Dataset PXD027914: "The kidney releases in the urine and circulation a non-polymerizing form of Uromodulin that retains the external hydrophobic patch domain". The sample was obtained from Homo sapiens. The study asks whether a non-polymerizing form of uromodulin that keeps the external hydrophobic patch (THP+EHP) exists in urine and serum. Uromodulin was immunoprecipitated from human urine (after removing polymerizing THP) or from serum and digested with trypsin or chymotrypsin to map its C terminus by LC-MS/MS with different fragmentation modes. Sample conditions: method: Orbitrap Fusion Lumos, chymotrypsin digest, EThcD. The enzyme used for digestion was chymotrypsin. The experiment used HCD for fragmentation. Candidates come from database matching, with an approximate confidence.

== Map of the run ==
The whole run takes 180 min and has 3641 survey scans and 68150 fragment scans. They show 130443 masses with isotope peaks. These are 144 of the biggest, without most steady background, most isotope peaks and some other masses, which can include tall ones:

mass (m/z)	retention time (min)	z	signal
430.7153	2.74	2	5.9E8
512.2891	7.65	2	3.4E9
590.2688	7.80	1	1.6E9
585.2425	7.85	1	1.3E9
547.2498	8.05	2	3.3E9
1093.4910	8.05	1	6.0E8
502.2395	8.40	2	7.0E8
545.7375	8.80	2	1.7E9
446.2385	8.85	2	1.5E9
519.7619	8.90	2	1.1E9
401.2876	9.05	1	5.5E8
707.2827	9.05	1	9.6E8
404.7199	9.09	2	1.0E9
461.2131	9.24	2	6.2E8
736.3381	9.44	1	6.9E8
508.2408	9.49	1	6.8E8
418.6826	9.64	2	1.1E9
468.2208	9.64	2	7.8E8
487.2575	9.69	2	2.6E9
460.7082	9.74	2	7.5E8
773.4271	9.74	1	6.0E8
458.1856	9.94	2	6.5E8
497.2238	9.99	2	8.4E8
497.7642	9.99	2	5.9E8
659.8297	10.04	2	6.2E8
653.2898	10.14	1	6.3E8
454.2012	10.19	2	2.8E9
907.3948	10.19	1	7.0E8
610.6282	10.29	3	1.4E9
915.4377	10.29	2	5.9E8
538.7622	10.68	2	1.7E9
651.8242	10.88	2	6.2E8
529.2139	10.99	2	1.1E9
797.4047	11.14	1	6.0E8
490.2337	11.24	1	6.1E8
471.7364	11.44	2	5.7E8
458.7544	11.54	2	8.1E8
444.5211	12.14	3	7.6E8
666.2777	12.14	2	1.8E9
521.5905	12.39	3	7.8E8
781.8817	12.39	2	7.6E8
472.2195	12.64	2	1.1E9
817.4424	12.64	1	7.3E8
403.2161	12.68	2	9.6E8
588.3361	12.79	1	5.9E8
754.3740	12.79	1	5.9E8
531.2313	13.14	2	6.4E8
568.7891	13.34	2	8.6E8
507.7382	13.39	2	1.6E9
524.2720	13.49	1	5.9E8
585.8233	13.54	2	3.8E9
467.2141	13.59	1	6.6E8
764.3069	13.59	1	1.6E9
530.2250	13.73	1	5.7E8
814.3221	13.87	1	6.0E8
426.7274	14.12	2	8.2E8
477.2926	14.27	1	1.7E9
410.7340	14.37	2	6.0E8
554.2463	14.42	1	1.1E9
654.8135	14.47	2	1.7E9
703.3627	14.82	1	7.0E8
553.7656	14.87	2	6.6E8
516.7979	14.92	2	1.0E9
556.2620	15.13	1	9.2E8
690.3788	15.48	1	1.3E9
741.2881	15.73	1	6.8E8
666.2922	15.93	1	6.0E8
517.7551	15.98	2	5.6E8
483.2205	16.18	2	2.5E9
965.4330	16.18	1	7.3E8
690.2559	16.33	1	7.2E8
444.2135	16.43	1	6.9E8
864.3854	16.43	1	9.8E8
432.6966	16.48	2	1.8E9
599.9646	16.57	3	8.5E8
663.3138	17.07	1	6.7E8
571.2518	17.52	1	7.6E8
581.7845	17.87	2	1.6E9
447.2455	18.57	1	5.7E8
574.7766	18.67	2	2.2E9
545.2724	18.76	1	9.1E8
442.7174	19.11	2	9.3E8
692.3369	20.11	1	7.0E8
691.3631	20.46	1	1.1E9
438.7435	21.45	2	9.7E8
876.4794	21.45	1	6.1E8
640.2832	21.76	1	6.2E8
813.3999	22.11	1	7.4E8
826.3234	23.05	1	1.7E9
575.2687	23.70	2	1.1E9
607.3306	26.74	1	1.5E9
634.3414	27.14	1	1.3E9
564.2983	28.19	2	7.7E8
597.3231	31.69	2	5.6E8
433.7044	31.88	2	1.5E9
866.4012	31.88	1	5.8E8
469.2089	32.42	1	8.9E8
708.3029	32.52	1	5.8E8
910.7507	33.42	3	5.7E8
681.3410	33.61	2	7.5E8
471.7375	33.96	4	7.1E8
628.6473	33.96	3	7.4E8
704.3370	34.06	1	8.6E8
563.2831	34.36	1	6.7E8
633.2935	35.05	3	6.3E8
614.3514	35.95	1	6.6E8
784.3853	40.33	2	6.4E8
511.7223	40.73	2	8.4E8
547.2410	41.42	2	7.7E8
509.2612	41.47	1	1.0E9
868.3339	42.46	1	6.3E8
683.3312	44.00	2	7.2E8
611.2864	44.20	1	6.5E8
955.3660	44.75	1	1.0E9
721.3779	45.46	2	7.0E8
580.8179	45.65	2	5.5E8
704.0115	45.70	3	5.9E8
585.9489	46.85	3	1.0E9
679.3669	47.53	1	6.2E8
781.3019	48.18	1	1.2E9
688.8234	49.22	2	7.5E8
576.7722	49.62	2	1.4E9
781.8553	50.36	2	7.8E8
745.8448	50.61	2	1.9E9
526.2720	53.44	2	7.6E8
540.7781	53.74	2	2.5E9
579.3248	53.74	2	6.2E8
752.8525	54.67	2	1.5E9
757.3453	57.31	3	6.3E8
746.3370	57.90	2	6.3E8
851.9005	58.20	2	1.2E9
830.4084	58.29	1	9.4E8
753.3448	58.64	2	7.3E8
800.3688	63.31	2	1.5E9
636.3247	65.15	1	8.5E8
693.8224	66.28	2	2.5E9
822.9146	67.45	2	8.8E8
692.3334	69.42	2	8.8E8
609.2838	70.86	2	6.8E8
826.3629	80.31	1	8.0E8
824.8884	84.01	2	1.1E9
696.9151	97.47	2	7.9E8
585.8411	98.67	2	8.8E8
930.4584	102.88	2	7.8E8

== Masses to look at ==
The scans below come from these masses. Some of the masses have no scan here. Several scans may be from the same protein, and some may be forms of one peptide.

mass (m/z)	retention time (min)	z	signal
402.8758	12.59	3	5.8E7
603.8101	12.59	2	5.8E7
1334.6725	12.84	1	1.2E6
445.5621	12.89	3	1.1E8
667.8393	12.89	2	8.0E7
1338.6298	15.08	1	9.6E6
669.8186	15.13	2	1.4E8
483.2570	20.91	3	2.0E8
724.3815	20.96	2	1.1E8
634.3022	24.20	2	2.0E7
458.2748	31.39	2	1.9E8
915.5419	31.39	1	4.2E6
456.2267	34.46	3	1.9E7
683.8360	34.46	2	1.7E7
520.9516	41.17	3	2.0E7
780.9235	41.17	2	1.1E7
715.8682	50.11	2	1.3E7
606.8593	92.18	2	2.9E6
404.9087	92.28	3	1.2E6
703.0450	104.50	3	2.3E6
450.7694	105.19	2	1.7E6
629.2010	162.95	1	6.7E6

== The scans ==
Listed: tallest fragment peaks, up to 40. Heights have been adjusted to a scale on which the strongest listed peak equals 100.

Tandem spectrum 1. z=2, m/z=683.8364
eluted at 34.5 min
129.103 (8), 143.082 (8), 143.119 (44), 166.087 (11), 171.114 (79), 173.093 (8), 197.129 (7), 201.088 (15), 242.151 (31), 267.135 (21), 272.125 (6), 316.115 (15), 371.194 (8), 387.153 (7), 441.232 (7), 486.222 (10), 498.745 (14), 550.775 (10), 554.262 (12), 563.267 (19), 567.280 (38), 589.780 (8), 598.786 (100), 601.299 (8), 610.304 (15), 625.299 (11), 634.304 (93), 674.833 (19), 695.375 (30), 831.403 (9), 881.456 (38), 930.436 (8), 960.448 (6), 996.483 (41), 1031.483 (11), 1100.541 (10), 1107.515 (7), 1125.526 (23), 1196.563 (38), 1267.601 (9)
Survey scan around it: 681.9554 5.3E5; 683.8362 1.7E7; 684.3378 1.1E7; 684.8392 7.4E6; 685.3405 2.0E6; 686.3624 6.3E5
Annotated peaks:
y1 +F	166.087
y2 +T	267.135
y5 +KGD	567.280
y6 +K	695.375
y7 +W	881.456
y7^2+	441.232
y8 +D	996.483
y8^2+	498.745
y9 +E	1125.526
y9^2+	563.267
y10 +A	1196.563
y10^2+	598.786
y11 +A	1267.601
y11^2+	634.304
b2 +VA	171.114
b3 +A	242.151
b4 +E	371.194
b5 +D	486.222
b10	1100.541
b10^2+	550.775
b11^2+ +T	601.299
y9-H2O	1107.515
y9-H2O^2+	554.262
y10-H2O^2+	589.780
y11-H2O^2+	625.299
a2	143.119
p-H2O^2+	674.833
int(AA)	143.082
int(AE-CO)	173.093
int(AE)	201.088
int(AAE)	272.125
int(AED)	316.115
int(AAED)	387.153
Assignment: VAAEDWKKGDTF (99%)
From: Immunoglobulin heavy constant alpha 1 (IGHA1, P01876)

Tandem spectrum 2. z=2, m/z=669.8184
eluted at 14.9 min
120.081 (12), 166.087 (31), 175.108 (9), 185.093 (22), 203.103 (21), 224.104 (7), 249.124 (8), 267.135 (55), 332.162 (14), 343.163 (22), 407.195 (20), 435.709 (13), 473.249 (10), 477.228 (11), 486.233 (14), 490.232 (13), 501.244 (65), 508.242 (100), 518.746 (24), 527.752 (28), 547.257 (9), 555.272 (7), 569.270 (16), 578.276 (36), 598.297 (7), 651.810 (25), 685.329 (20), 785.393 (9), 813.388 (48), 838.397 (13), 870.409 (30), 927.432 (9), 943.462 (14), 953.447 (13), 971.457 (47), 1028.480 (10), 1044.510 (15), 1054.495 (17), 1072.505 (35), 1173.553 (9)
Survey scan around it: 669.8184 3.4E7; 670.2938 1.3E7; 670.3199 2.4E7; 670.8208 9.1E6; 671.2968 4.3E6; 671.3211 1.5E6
Annotated peaks:
y1 +F	166.087
y2 +T	267.135
y8	838.397
b4	501.244
b5 +P	598.297
b6 +S	685.329
b7 +Q	813.388
b7^2+	407.195
b8 +G	870.409
b8^2+	435.709
b9 +T	971.457
b9^2+	486.233
b10 +T	1072.505
b11 +T	1173.553
y2-H2O	249.124
y5-H2O	508.242
b9-H2O	953.447
b9-H2O^2+	477.228
b10-H2O	1054.495
b10-H2O^2+	527.752
b11-H2O^2+	578.276
a4	473.249
a7	785.393
a9	943.462
a10	1044.510
int(TT-CO)	175.108
int(PS)	185.093
int(TT)	203.103
Imm-F	120.081
Assignment: SRQEPSQGTTTF (99%)
From: Immunoglobulin heavy constant alpha 1 (IGHA1, P01876)

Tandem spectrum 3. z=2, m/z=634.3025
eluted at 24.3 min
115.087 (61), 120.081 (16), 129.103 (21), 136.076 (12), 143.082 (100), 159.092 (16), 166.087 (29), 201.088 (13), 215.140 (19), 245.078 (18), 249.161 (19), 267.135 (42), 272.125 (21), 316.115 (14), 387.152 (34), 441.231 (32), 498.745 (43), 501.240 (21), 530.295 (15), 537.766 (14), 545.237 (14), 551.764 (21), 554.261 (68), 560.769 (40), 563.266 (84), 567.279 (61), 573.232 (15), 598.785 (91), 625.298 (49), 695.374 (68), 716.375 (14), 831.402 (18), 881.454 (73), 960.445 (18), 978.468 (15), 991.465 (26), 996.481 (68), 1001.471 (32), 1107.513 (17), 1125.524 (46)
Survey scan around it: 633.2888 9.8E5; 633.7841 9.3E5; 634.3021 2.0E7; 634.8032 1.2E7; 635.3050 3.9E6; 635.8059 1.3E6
Against scan 1, the neutral mass is about 99.07 Da lighter. Recurring here: scan 1's y6, y7, y7^2+, y8, y8^2+, y9, y9^2+ and y10^2+. Moved by the same mass, divided by the ion's charge: that scan's b3 to 143.082 (b2 here), b4 to 272.125 (b3 here), b5 to 387.152 (b4 here), b10 to 1001.471 (b9 here), b10^2+ to 501.240 (b9^2+ here).
Annotated peaks:
y1 +F	166.087
y2 +T	267.135
y5 +KGD	567.279
y6 +K	695.374
y7 +W	881.454
y7^2+	441.231
y8 +D	996.481
y8^2+	498.745
y9 +E	1125.524
y9^2+	563.266
y10^2+ +A	598.785
b2 +AA	143.082
b3 +E	272.125
b4 +D	387.152
b5 +W	573.232
b9	1001.471
b9^2+	501.240
b10^2+ +T	551.764
y8-H2O	978.468
y9-H2O	1107.513
y9-H2O^2+	554.261
a2	115.087
a5	545.237
p-H2O^2+	625.298
int(AE)	201.088
int(ED)	245.078
int(AED)	316.115
Imm-F	120.081
Imm-W	159.092
Assignment: AAEDWKKGDTF (99%)
From: Immunoglobulin heavy constant alpha 1 (IGHA1, P01876)

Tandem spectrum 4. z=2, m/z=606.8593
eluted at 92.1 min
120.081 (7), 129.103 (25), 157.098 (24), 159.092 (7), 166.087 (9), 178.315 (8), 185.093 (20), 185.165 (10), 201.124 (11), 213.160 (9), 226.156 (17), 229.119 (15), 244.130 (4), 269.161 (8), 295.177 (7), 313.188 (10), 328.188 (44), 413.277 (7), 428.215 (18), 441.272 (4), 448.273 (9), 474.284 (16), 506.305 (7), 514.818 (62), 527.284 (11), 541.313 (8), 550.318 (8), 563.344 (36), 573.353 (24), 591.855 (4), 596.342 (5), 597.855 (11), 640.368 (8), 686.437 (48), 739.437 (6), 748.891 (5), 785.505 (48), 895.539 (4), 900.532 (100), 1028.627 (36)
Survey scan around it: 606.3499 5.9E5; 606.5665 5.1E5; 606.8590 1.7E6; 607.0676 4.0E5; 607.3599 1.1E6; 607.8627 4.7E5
Annotated peaks:
y3 +RWL	474.284
y4 +V	573.353
y5 +L	686.437
y6 +V	785.505
y7 +D	900.532
y8 +K	1028.627
y8^2+	514.818
y9^2+ +P	563.344
b2 +SP	185.093
b3 +K	313.188
b4 +D	428.215
b5 +V	527.284
b6 +L	640.368
b7 +V	739.437
b8 +R	895.539
b8^2+	448.273
b9^2+ +W	541.313
y8-NH3^2+	506.305
b3-H2O	295.177
a2	157.098
p-H2O^2+	597.855
int(VL-CO)	185.165
int(VL)	213.160
int(PK)	226.156
int(KD)	244.130
int(DVL)	328.188
Imm-W	159.092
Assignment: SPKDVLVRWL (99%)
From: Immunoglobulin heavy constant alpha 1 (IGHA1, P01876) (or a close relative)

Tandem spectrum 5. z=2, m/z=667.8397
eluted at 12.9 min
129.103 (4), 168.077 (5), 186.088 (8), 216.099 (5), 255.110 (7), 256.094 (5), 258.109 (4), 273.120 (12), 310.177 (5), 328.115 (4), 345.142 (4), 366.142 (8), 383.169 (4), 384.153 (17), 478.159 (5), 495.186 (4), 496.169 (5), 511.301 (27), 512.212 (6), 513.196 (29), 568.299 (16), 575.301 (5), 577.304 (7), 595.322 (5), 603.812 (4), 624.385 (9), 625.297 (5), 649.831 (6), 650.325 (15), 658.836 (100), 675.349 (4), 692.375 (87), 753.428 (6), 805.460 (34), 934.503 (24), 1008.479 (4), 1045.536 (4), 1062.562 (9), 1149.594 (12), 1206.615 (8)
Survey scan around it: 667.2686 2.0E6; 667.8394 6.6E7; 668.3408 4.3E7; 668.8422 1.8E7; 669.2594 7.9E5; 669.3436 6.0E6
Annotated peaks:
y2 +KY	310.177
y4 +RE	595.322
y5 +P	692.375
y6 +L	805.460
y7 +E	934.503
y8 +Q	1062.562
y9 +S	1149.594
y9^2+	575.301
y10 +G	1206.615
y10^2+	603.812
b2 +QG	186.088
b3 +S	273.120
b10^2+	577.304
y5-NH3	675.349
y8-NH3	1045.536
b2-H2O	168.077
b3-H2O	255.110
b3-NH3	256.094
b4-H2O	383.169
b4-NH3	384.153
b5-H2O	512.212
b5-NH3	513.196
b6-H2O	625.297
b9-NH3	1008.479
b10-H2O^2+	568.299
p-H2O^2+	658.836
int(SQ)	216.099
int(QE)	258.109
int(SQE)	345.142
int(PREK)	511.301
Assignment: QGSQELPREKY (99%)
From: Immunoglobulin heavy constant alpha 1 (IGHA1, P01876) (or a close relative)

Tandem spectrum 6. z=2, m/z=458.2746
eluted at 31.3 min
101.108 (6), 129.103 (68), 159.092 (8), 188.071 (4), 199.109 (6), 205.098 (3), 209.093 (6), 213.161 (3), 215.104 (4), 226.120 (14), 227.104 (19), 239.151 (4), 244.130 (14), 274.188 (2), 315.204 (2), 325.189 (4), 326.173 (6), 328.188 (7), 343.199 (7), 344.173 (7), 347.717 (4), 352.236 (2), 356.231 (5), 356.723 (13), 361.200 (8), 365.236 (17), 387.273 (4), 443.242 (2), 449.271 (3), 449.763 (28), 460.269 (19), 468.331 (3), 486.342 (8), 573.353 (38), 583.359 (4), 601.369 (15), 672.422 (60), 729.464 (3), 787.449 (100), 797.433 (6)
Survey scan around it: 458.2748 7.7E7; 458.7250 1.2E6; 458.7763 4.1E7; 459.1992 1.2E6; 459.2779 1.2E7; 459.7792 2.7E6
Annotated peaks:
y1 +W	205.098
y2 +R	361.200
y3 +V	460.269
y4 +L	573.353
y5 +V	672.422
y6 +D	787.449
b2 +KD	244.130
b3 +V	343.199
b6^2+ +LVR	356.231
y2-NH3	344.173
y3-NH3	443.242
b2-H2O	226.120
b2-NH3	227.104
b3-H2O	325.189
b3-NH3	326.173
b6-NH3^2+	347.717
a1	101.108
a3	315.204
p-H2O^2+	449.271
p-NH3^2+	449.763
int(VL)	213.161
int(DV)	215.104
int(DVL)	328.188
int(VLVR)	468.331
Imm-W	159.092
Assignment: KDVLVRW (99%)
From: Immunoglobulin heavy constant alpha 1 (IGHA1, P01876) (or a close relative)

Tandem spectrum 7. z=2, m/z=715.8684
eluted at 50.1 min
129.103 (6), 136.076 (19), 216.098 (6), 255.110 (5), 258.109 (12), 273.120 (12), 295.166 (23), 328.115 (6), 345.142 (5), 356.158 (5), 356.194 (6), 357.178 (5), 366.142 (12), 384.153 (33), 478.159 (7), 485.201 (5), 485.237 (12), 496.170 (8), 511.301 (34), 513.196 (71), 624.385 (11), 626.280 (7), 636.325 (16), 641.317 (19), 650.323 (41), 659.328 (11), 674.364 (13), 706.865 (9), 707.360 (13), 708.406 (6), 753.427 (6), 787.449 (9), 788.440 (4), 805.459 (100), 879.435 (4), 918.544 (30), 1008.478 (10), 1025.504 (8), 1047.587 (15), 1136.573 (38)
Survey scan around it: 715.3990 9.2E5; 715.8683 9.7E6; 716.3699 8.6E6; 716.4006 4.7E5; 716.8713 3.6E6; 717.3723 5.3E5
Annotated peaks:
y2 +YL	295.166
y5 +REK	708.406
y6 +P	805.459
y7 +L	918.544
y8 +E	1047.587
b4	384.153
b5 +E	513.196
b6 +L	626.280
b8 +PR	879.435
b9 +E	1008.478
b10 +K	1136.573
b11^2+ +Y	650.323
y6-H2O	787.449
y6-NH3	788.440
b4-H2O	366.142
b5-NH3	496.170
b11-H2O^2+	641.317
a4	356.158
a5	485.201
p-H2O^2+	706.865
p-NH3^2+	707.360
int(SQ)	216.098
int(GSQ-H2O)	255.110
int(QE)	258.109
int(GSQ)	273.120
int(SQE)	345.142
int(PREK)	511.301
int(PREKY)	674.364
Imm-Y	136.076
Assignment: [Gln->pyro-Glu]-QGSQELPREKYL (99%)
From: Immunoglobulin heavy constant alpha 1 (IGHA1, P01876) (or a close relative)

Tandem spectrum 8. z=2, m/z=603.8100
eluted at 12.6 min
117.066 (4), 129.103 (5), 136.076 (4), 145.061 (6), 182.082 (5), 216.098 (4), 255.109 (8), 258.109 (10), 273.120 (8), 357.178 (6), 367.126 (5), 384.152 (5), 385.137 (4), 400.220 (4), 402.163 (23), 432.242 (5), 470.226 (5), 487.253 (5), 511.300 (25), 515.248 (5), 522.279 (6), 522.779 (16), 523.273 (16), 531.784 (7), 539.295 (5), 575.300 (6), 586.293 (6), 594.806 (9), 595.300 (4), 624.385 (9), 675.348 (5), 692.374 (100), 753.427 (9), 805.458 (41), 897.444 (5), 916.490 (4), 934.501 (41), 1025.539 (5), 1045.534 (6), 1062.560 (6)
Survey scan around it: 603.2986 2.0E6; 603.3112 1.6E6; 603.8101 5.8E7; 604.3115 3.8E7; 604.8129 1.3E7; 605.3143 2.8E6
Against scan 5, this peptide measures about 128.06 Da lighter. Recurring here: that scan's y5, y6, y7, y8 and y9^2+. Moved by the same mass: scan 5's b3 to 145.061 (b2 here).
Annotated peaks:
y1 +Y	182.082
y5	692.374
y6 +L	805.458
y7 +E	934.501
y8 +Q	1062.560
y8^2+	531.784
y9^2+ +S	575.300
b2 +GS	145.061
b3 +Q	273.120
b4 +E	402.163
b5 +L	515.248
b8 +PRE	897.444
b9 +K	1025.539
y5-NH3	675.348
y7-H2O	916.490
y8-NH3	1045.534
y8-H2O^2+	522.779
y8-NH3^2+	523.273
b3-H2O	255.109
b4-H2O	384.152
b4-NH3	385.137
a2	117.066
a5	487.253
p-H2O^2+	594.806
p-NH3^2+	595.300
int(SQ)	216.098
int(QE)	258.109
int(PREK)	511.300
Imm-Y	136.076
Assignment: GSQELPREKY (99%)
From: Immunoglobulin heavy constant alpha 1 (IGHA1, P01876) (or a close relative)

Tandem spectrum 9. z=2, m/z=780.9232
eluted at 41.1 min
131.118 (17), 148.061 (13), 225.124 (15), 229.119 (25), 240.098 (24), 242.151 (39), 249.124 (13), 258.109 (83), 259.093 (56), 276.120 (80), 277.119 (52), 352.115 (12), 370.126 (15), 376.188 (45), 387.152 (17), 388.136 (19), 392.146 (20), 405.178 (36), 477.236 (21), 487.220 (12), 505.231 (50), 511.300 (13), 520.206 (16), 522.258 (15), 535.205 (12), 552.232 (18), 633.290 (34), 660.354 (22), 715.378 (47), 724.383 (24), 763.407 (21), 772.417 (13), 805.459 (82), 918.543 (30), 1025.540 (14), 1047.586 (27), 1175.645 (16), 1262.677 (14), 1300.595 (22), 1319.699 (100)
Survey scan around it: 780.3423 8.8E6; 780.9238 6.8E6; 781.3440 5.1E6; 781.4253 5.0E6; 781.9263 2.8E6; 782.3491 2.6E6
Relative to scan 7, the neutral mass is about 130.11 Da heavier. Recurring here: that scan's y6, y7 and y8. Moved by the same mass, divided by the ion's charge: that scan's b11^2+ to 715.378 (b12^2+ here).
Annotated peaks:
y6	805.459
y7 +L	918.543
y8 +E	1047.586
y9 +Q	1175.645
y10 +S	1262.677
y11 +G	1319.699
y11^2+	660.354
y12^2+ +Q	724.383
b2 +LQ	242.151
b12^2+	715.378
b2-NH3	225.124
p-NH3^2+	772.417
int(PREK)	511.300
Assignment: LQGSQELPREKYL (99%)
From: Immunoglobulin heavy constant alpha 1 (IGHA1, P01876) (or a close relative)

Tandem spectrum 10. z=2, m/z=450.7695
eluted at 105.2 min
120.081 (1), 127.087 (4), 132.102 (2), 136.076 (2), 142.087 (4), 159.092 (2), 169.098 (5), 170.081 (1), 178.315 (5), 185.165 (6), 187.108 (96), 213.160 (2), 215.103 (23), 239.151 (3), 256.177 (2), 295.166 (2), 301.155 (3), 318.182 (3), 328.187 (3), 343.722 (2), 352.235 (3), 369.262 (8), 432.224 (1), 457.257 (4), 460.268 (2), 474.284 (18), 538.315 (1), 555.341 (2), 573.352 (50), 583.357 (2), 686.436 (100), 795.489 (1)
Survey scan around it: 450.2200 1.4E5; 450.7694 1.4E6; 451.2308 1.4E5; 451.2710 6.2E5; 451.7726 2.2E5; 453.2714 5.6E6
Against scan 4, the neutral mass is about 312.18 Da lighter. Shared peaks include that scan's y3, y4 and y5. Shifted by that mass: scan 4's b5 to 215.103 (b2 here), b6 to 328.187 (b3 here), b8 to 583.357 (b5 here).
Annotated peaks:
y1 +L	132.102
y2 +W	318.182
y3 +R	474.284
y4 +V	573.352
y5 +L	686.436
y5^2+	343.722
b2 +DV	215.103
b3 +L	328.187
b5 +VR	583.357
y3-NH3	457.257
y4-H2O	555.341
a2	187.108
int(VL-CO)	185.165
int(VL)	213.160
int(VR)	256.177
int(LVR)	369.262
Imm-W	159.092
Assignment: DVLVRWL (99%)
From: Immunoglobulin heavy constant alpha 1 (IGHA1, P01876) (or a close relative)

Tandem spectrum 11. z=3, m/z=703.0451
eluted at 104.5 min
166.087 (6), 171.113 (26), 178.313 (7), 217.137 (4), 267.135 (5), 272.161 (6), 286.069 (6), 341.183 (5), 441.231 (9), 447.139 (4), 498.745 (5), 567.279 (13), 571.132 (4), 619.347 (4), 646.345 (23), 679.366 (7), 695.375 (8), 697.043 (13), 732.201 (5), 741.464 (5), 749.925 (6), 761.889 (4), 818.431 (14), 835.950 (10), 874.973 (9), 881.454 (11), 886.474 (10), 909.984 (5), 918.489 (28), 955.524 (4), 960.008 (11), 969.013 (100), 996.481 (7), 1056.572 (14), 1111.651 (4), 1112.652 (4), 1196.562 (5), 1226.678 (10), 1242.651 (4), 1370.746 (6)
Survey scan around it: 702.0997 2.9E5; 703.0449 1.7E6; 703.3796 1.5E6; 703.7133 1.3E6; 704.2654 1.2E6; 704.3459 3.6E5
Against scan 1, the neutral mass is about 740.46 Da heavier. Shared peaks include scan 1's y2, y5, y6, y7, y7^2+, y8, y8^2+ and y10. Shifted by that mass, divided by the ion's charge: scan 1's b4 to 1111.651 (b11 here), b5 to 1226.678 (b12 here), y10^2+ to 969.013 (y17^2+ here).
Annotated peaks:
y1 +F	166.087
y2 +T	267.135
y5 +KGD	567.279
y6 +K	695.375
y7 +W	881.454
y7^2+	441.231
y8 +D	996.481
y8^2+	498.745
y10 +AE	1196.562
y13^2+ +RVA	761.889
y14^2+ +L	818.431
y15^2+ +I	874.973
y16^2+ +S	918.489
y17^2+ +T	969.013
y17^3+	646.345
y18^3+ +V	679.366
b2 +AV	171.113
b3 +T	272.161
b7	741.464
b11	1111.651
b12 +D	1226.678
y16-NH3^2+	909.984
y17-H2O^2+	960.008
b4-H2O	341.183
p-H2O^3+	697.043
b11 M+1	1112.652
Assignment: AVTSILRVAAEDWKKGDTF (99%)
From: Immunoglobulin heavy constant alpha 1 (IGHA1, P01876)

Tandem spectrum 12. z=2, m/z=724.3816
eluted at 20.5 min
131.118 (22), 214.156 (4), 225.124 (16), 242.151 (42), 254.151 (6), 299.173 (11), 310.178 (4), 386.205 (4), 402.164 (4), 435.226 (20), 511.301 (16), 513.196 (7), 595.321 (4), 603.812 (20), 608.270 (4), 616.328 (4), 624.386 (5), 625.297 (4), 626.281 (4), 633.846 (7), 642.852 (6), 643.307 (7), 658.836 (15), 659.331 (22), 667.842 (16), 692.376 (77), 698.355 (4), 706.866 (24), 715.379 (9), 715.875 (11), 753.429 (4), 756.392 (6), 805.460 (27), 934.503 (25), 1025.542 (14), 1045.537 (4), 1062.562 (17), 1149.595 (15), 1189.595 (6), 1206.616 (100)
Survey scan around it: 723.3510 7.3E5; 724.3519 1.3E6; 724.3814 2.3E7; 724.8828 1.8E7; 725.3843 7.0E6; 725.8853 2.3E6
Against scan 9, this peptide measures about 113.08 Da lighter. Shared peaks include that scan's b2. Moved by the same mass: scan 9's y6 to 692.376 (y5 here), y7 to 805.460 (y6 here), y8 to 934.503 (y7 here), y9 to 1062.562 (y8 here), y10 to 1149.595 (y9 here).
Annotated peaks:
y2 +KY	310.178
y4 +RE	595.321
y5 +P	692.376
y6 +L	805.460
y7 +E	934.503
y8 +Q	1062.562
y9 +S	1149.595
y10 +G	1206.616
y10^2+	603.812
y11^2+ +Q	667.842
b2 +LQ	242.151
b3 +G	299.173
b4 +S	386.205
b6 +QE	643.307
b7 +L	756.392
b11^2+	633.846
y8-NH3	1045.537
y10-NH3	1189.595
y11-H2O^2+	658.836
y11-NH3^2+	659.331
b2-NH3	225.124
b6-H2O	625.297
b6-NH3	626.281
a2	214.156
p-H2O^2+	715.379
p-NH3^2+	715.875
int(GSQE)	402.164
int(PREK)	511.301
Assignment: LQGSQELPREKY (99%)
From: Immunoglobulin heavy constant alpha 1 (IGHA1, P01876) (or a close relative)

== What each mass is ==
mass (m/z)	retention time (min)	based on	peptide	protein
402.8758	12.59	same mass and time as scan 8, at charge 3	GSQELPREKY	IGHA1 (or a close relative)
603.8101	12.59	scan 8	GSQELPREKY	IGHA1 (or a close relative)
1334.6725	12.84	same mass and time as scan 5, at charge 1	QGSQELPREKY	IGHA1 (or a close relative)
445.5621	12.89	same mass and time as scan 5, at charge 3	QGSQELPREKY	IGHA1 (or a close relative)
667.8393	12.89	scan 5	QGSQELPREKY	IGHA1 (or a close relative)
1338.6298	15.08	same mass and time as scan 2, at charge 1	SRQEPSQGTTTF	IGHA1
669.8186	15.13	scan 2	SRQEPSQGTTTF	IGHA1
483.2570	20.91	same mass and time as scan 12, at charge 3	LQGSQELPREKY	IGHA1 (or a close relative)
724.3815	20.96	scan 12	LQGSQELPREKY	IGHA1 (or a close relative)
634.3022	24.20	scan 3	AAEDWKKGDTF	IGHA1
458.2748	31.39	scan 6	KDVLVRW	IGHA1 (or a close relative)
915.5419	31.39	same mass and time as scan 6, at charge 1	KDVLVRW	IGHA1 (or a close relative)
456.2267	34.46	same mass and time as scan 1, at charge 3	VAAEDWKKGDTF	IGHA1
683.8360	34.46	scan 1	VAAEDWKKGDTF	IGHA1
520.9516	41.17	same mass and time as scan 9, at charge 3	LQGSQELPREKYL	IGHA1 (or a close relative)
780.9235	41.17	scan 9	LQGSQELPREKYL	IGHA1 (or a close relative)
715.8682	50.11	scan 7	[Gln->pyro-Glu]-QGSQELPREKYL	IGHA1 (or a close relative)
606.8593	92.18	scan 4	SPKDVLVRWL	IGHA1 (or a close relative)
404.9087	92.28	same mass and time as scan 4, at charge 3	SPKDVLVRWL	IGHA1 (or a close relative)
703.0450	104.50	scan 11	AVTSILRVAAEDWKKGDTF	IGHA1
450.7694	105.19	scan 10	DVLVRWL	IGHA1 (or a close relative)
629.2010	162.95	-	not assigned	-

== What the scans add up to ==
- Scans 1, 2, 3, 4, 5, 6, 7, 8, 9, 10, 11 and 12: 12 peptides of Immunoglobulin heavy constant alpha 1 (IGHA1, P01876). These scans cover residues 256-277 and 281-311 of its 398 residues. 8 of the peptides could also come from a close relative.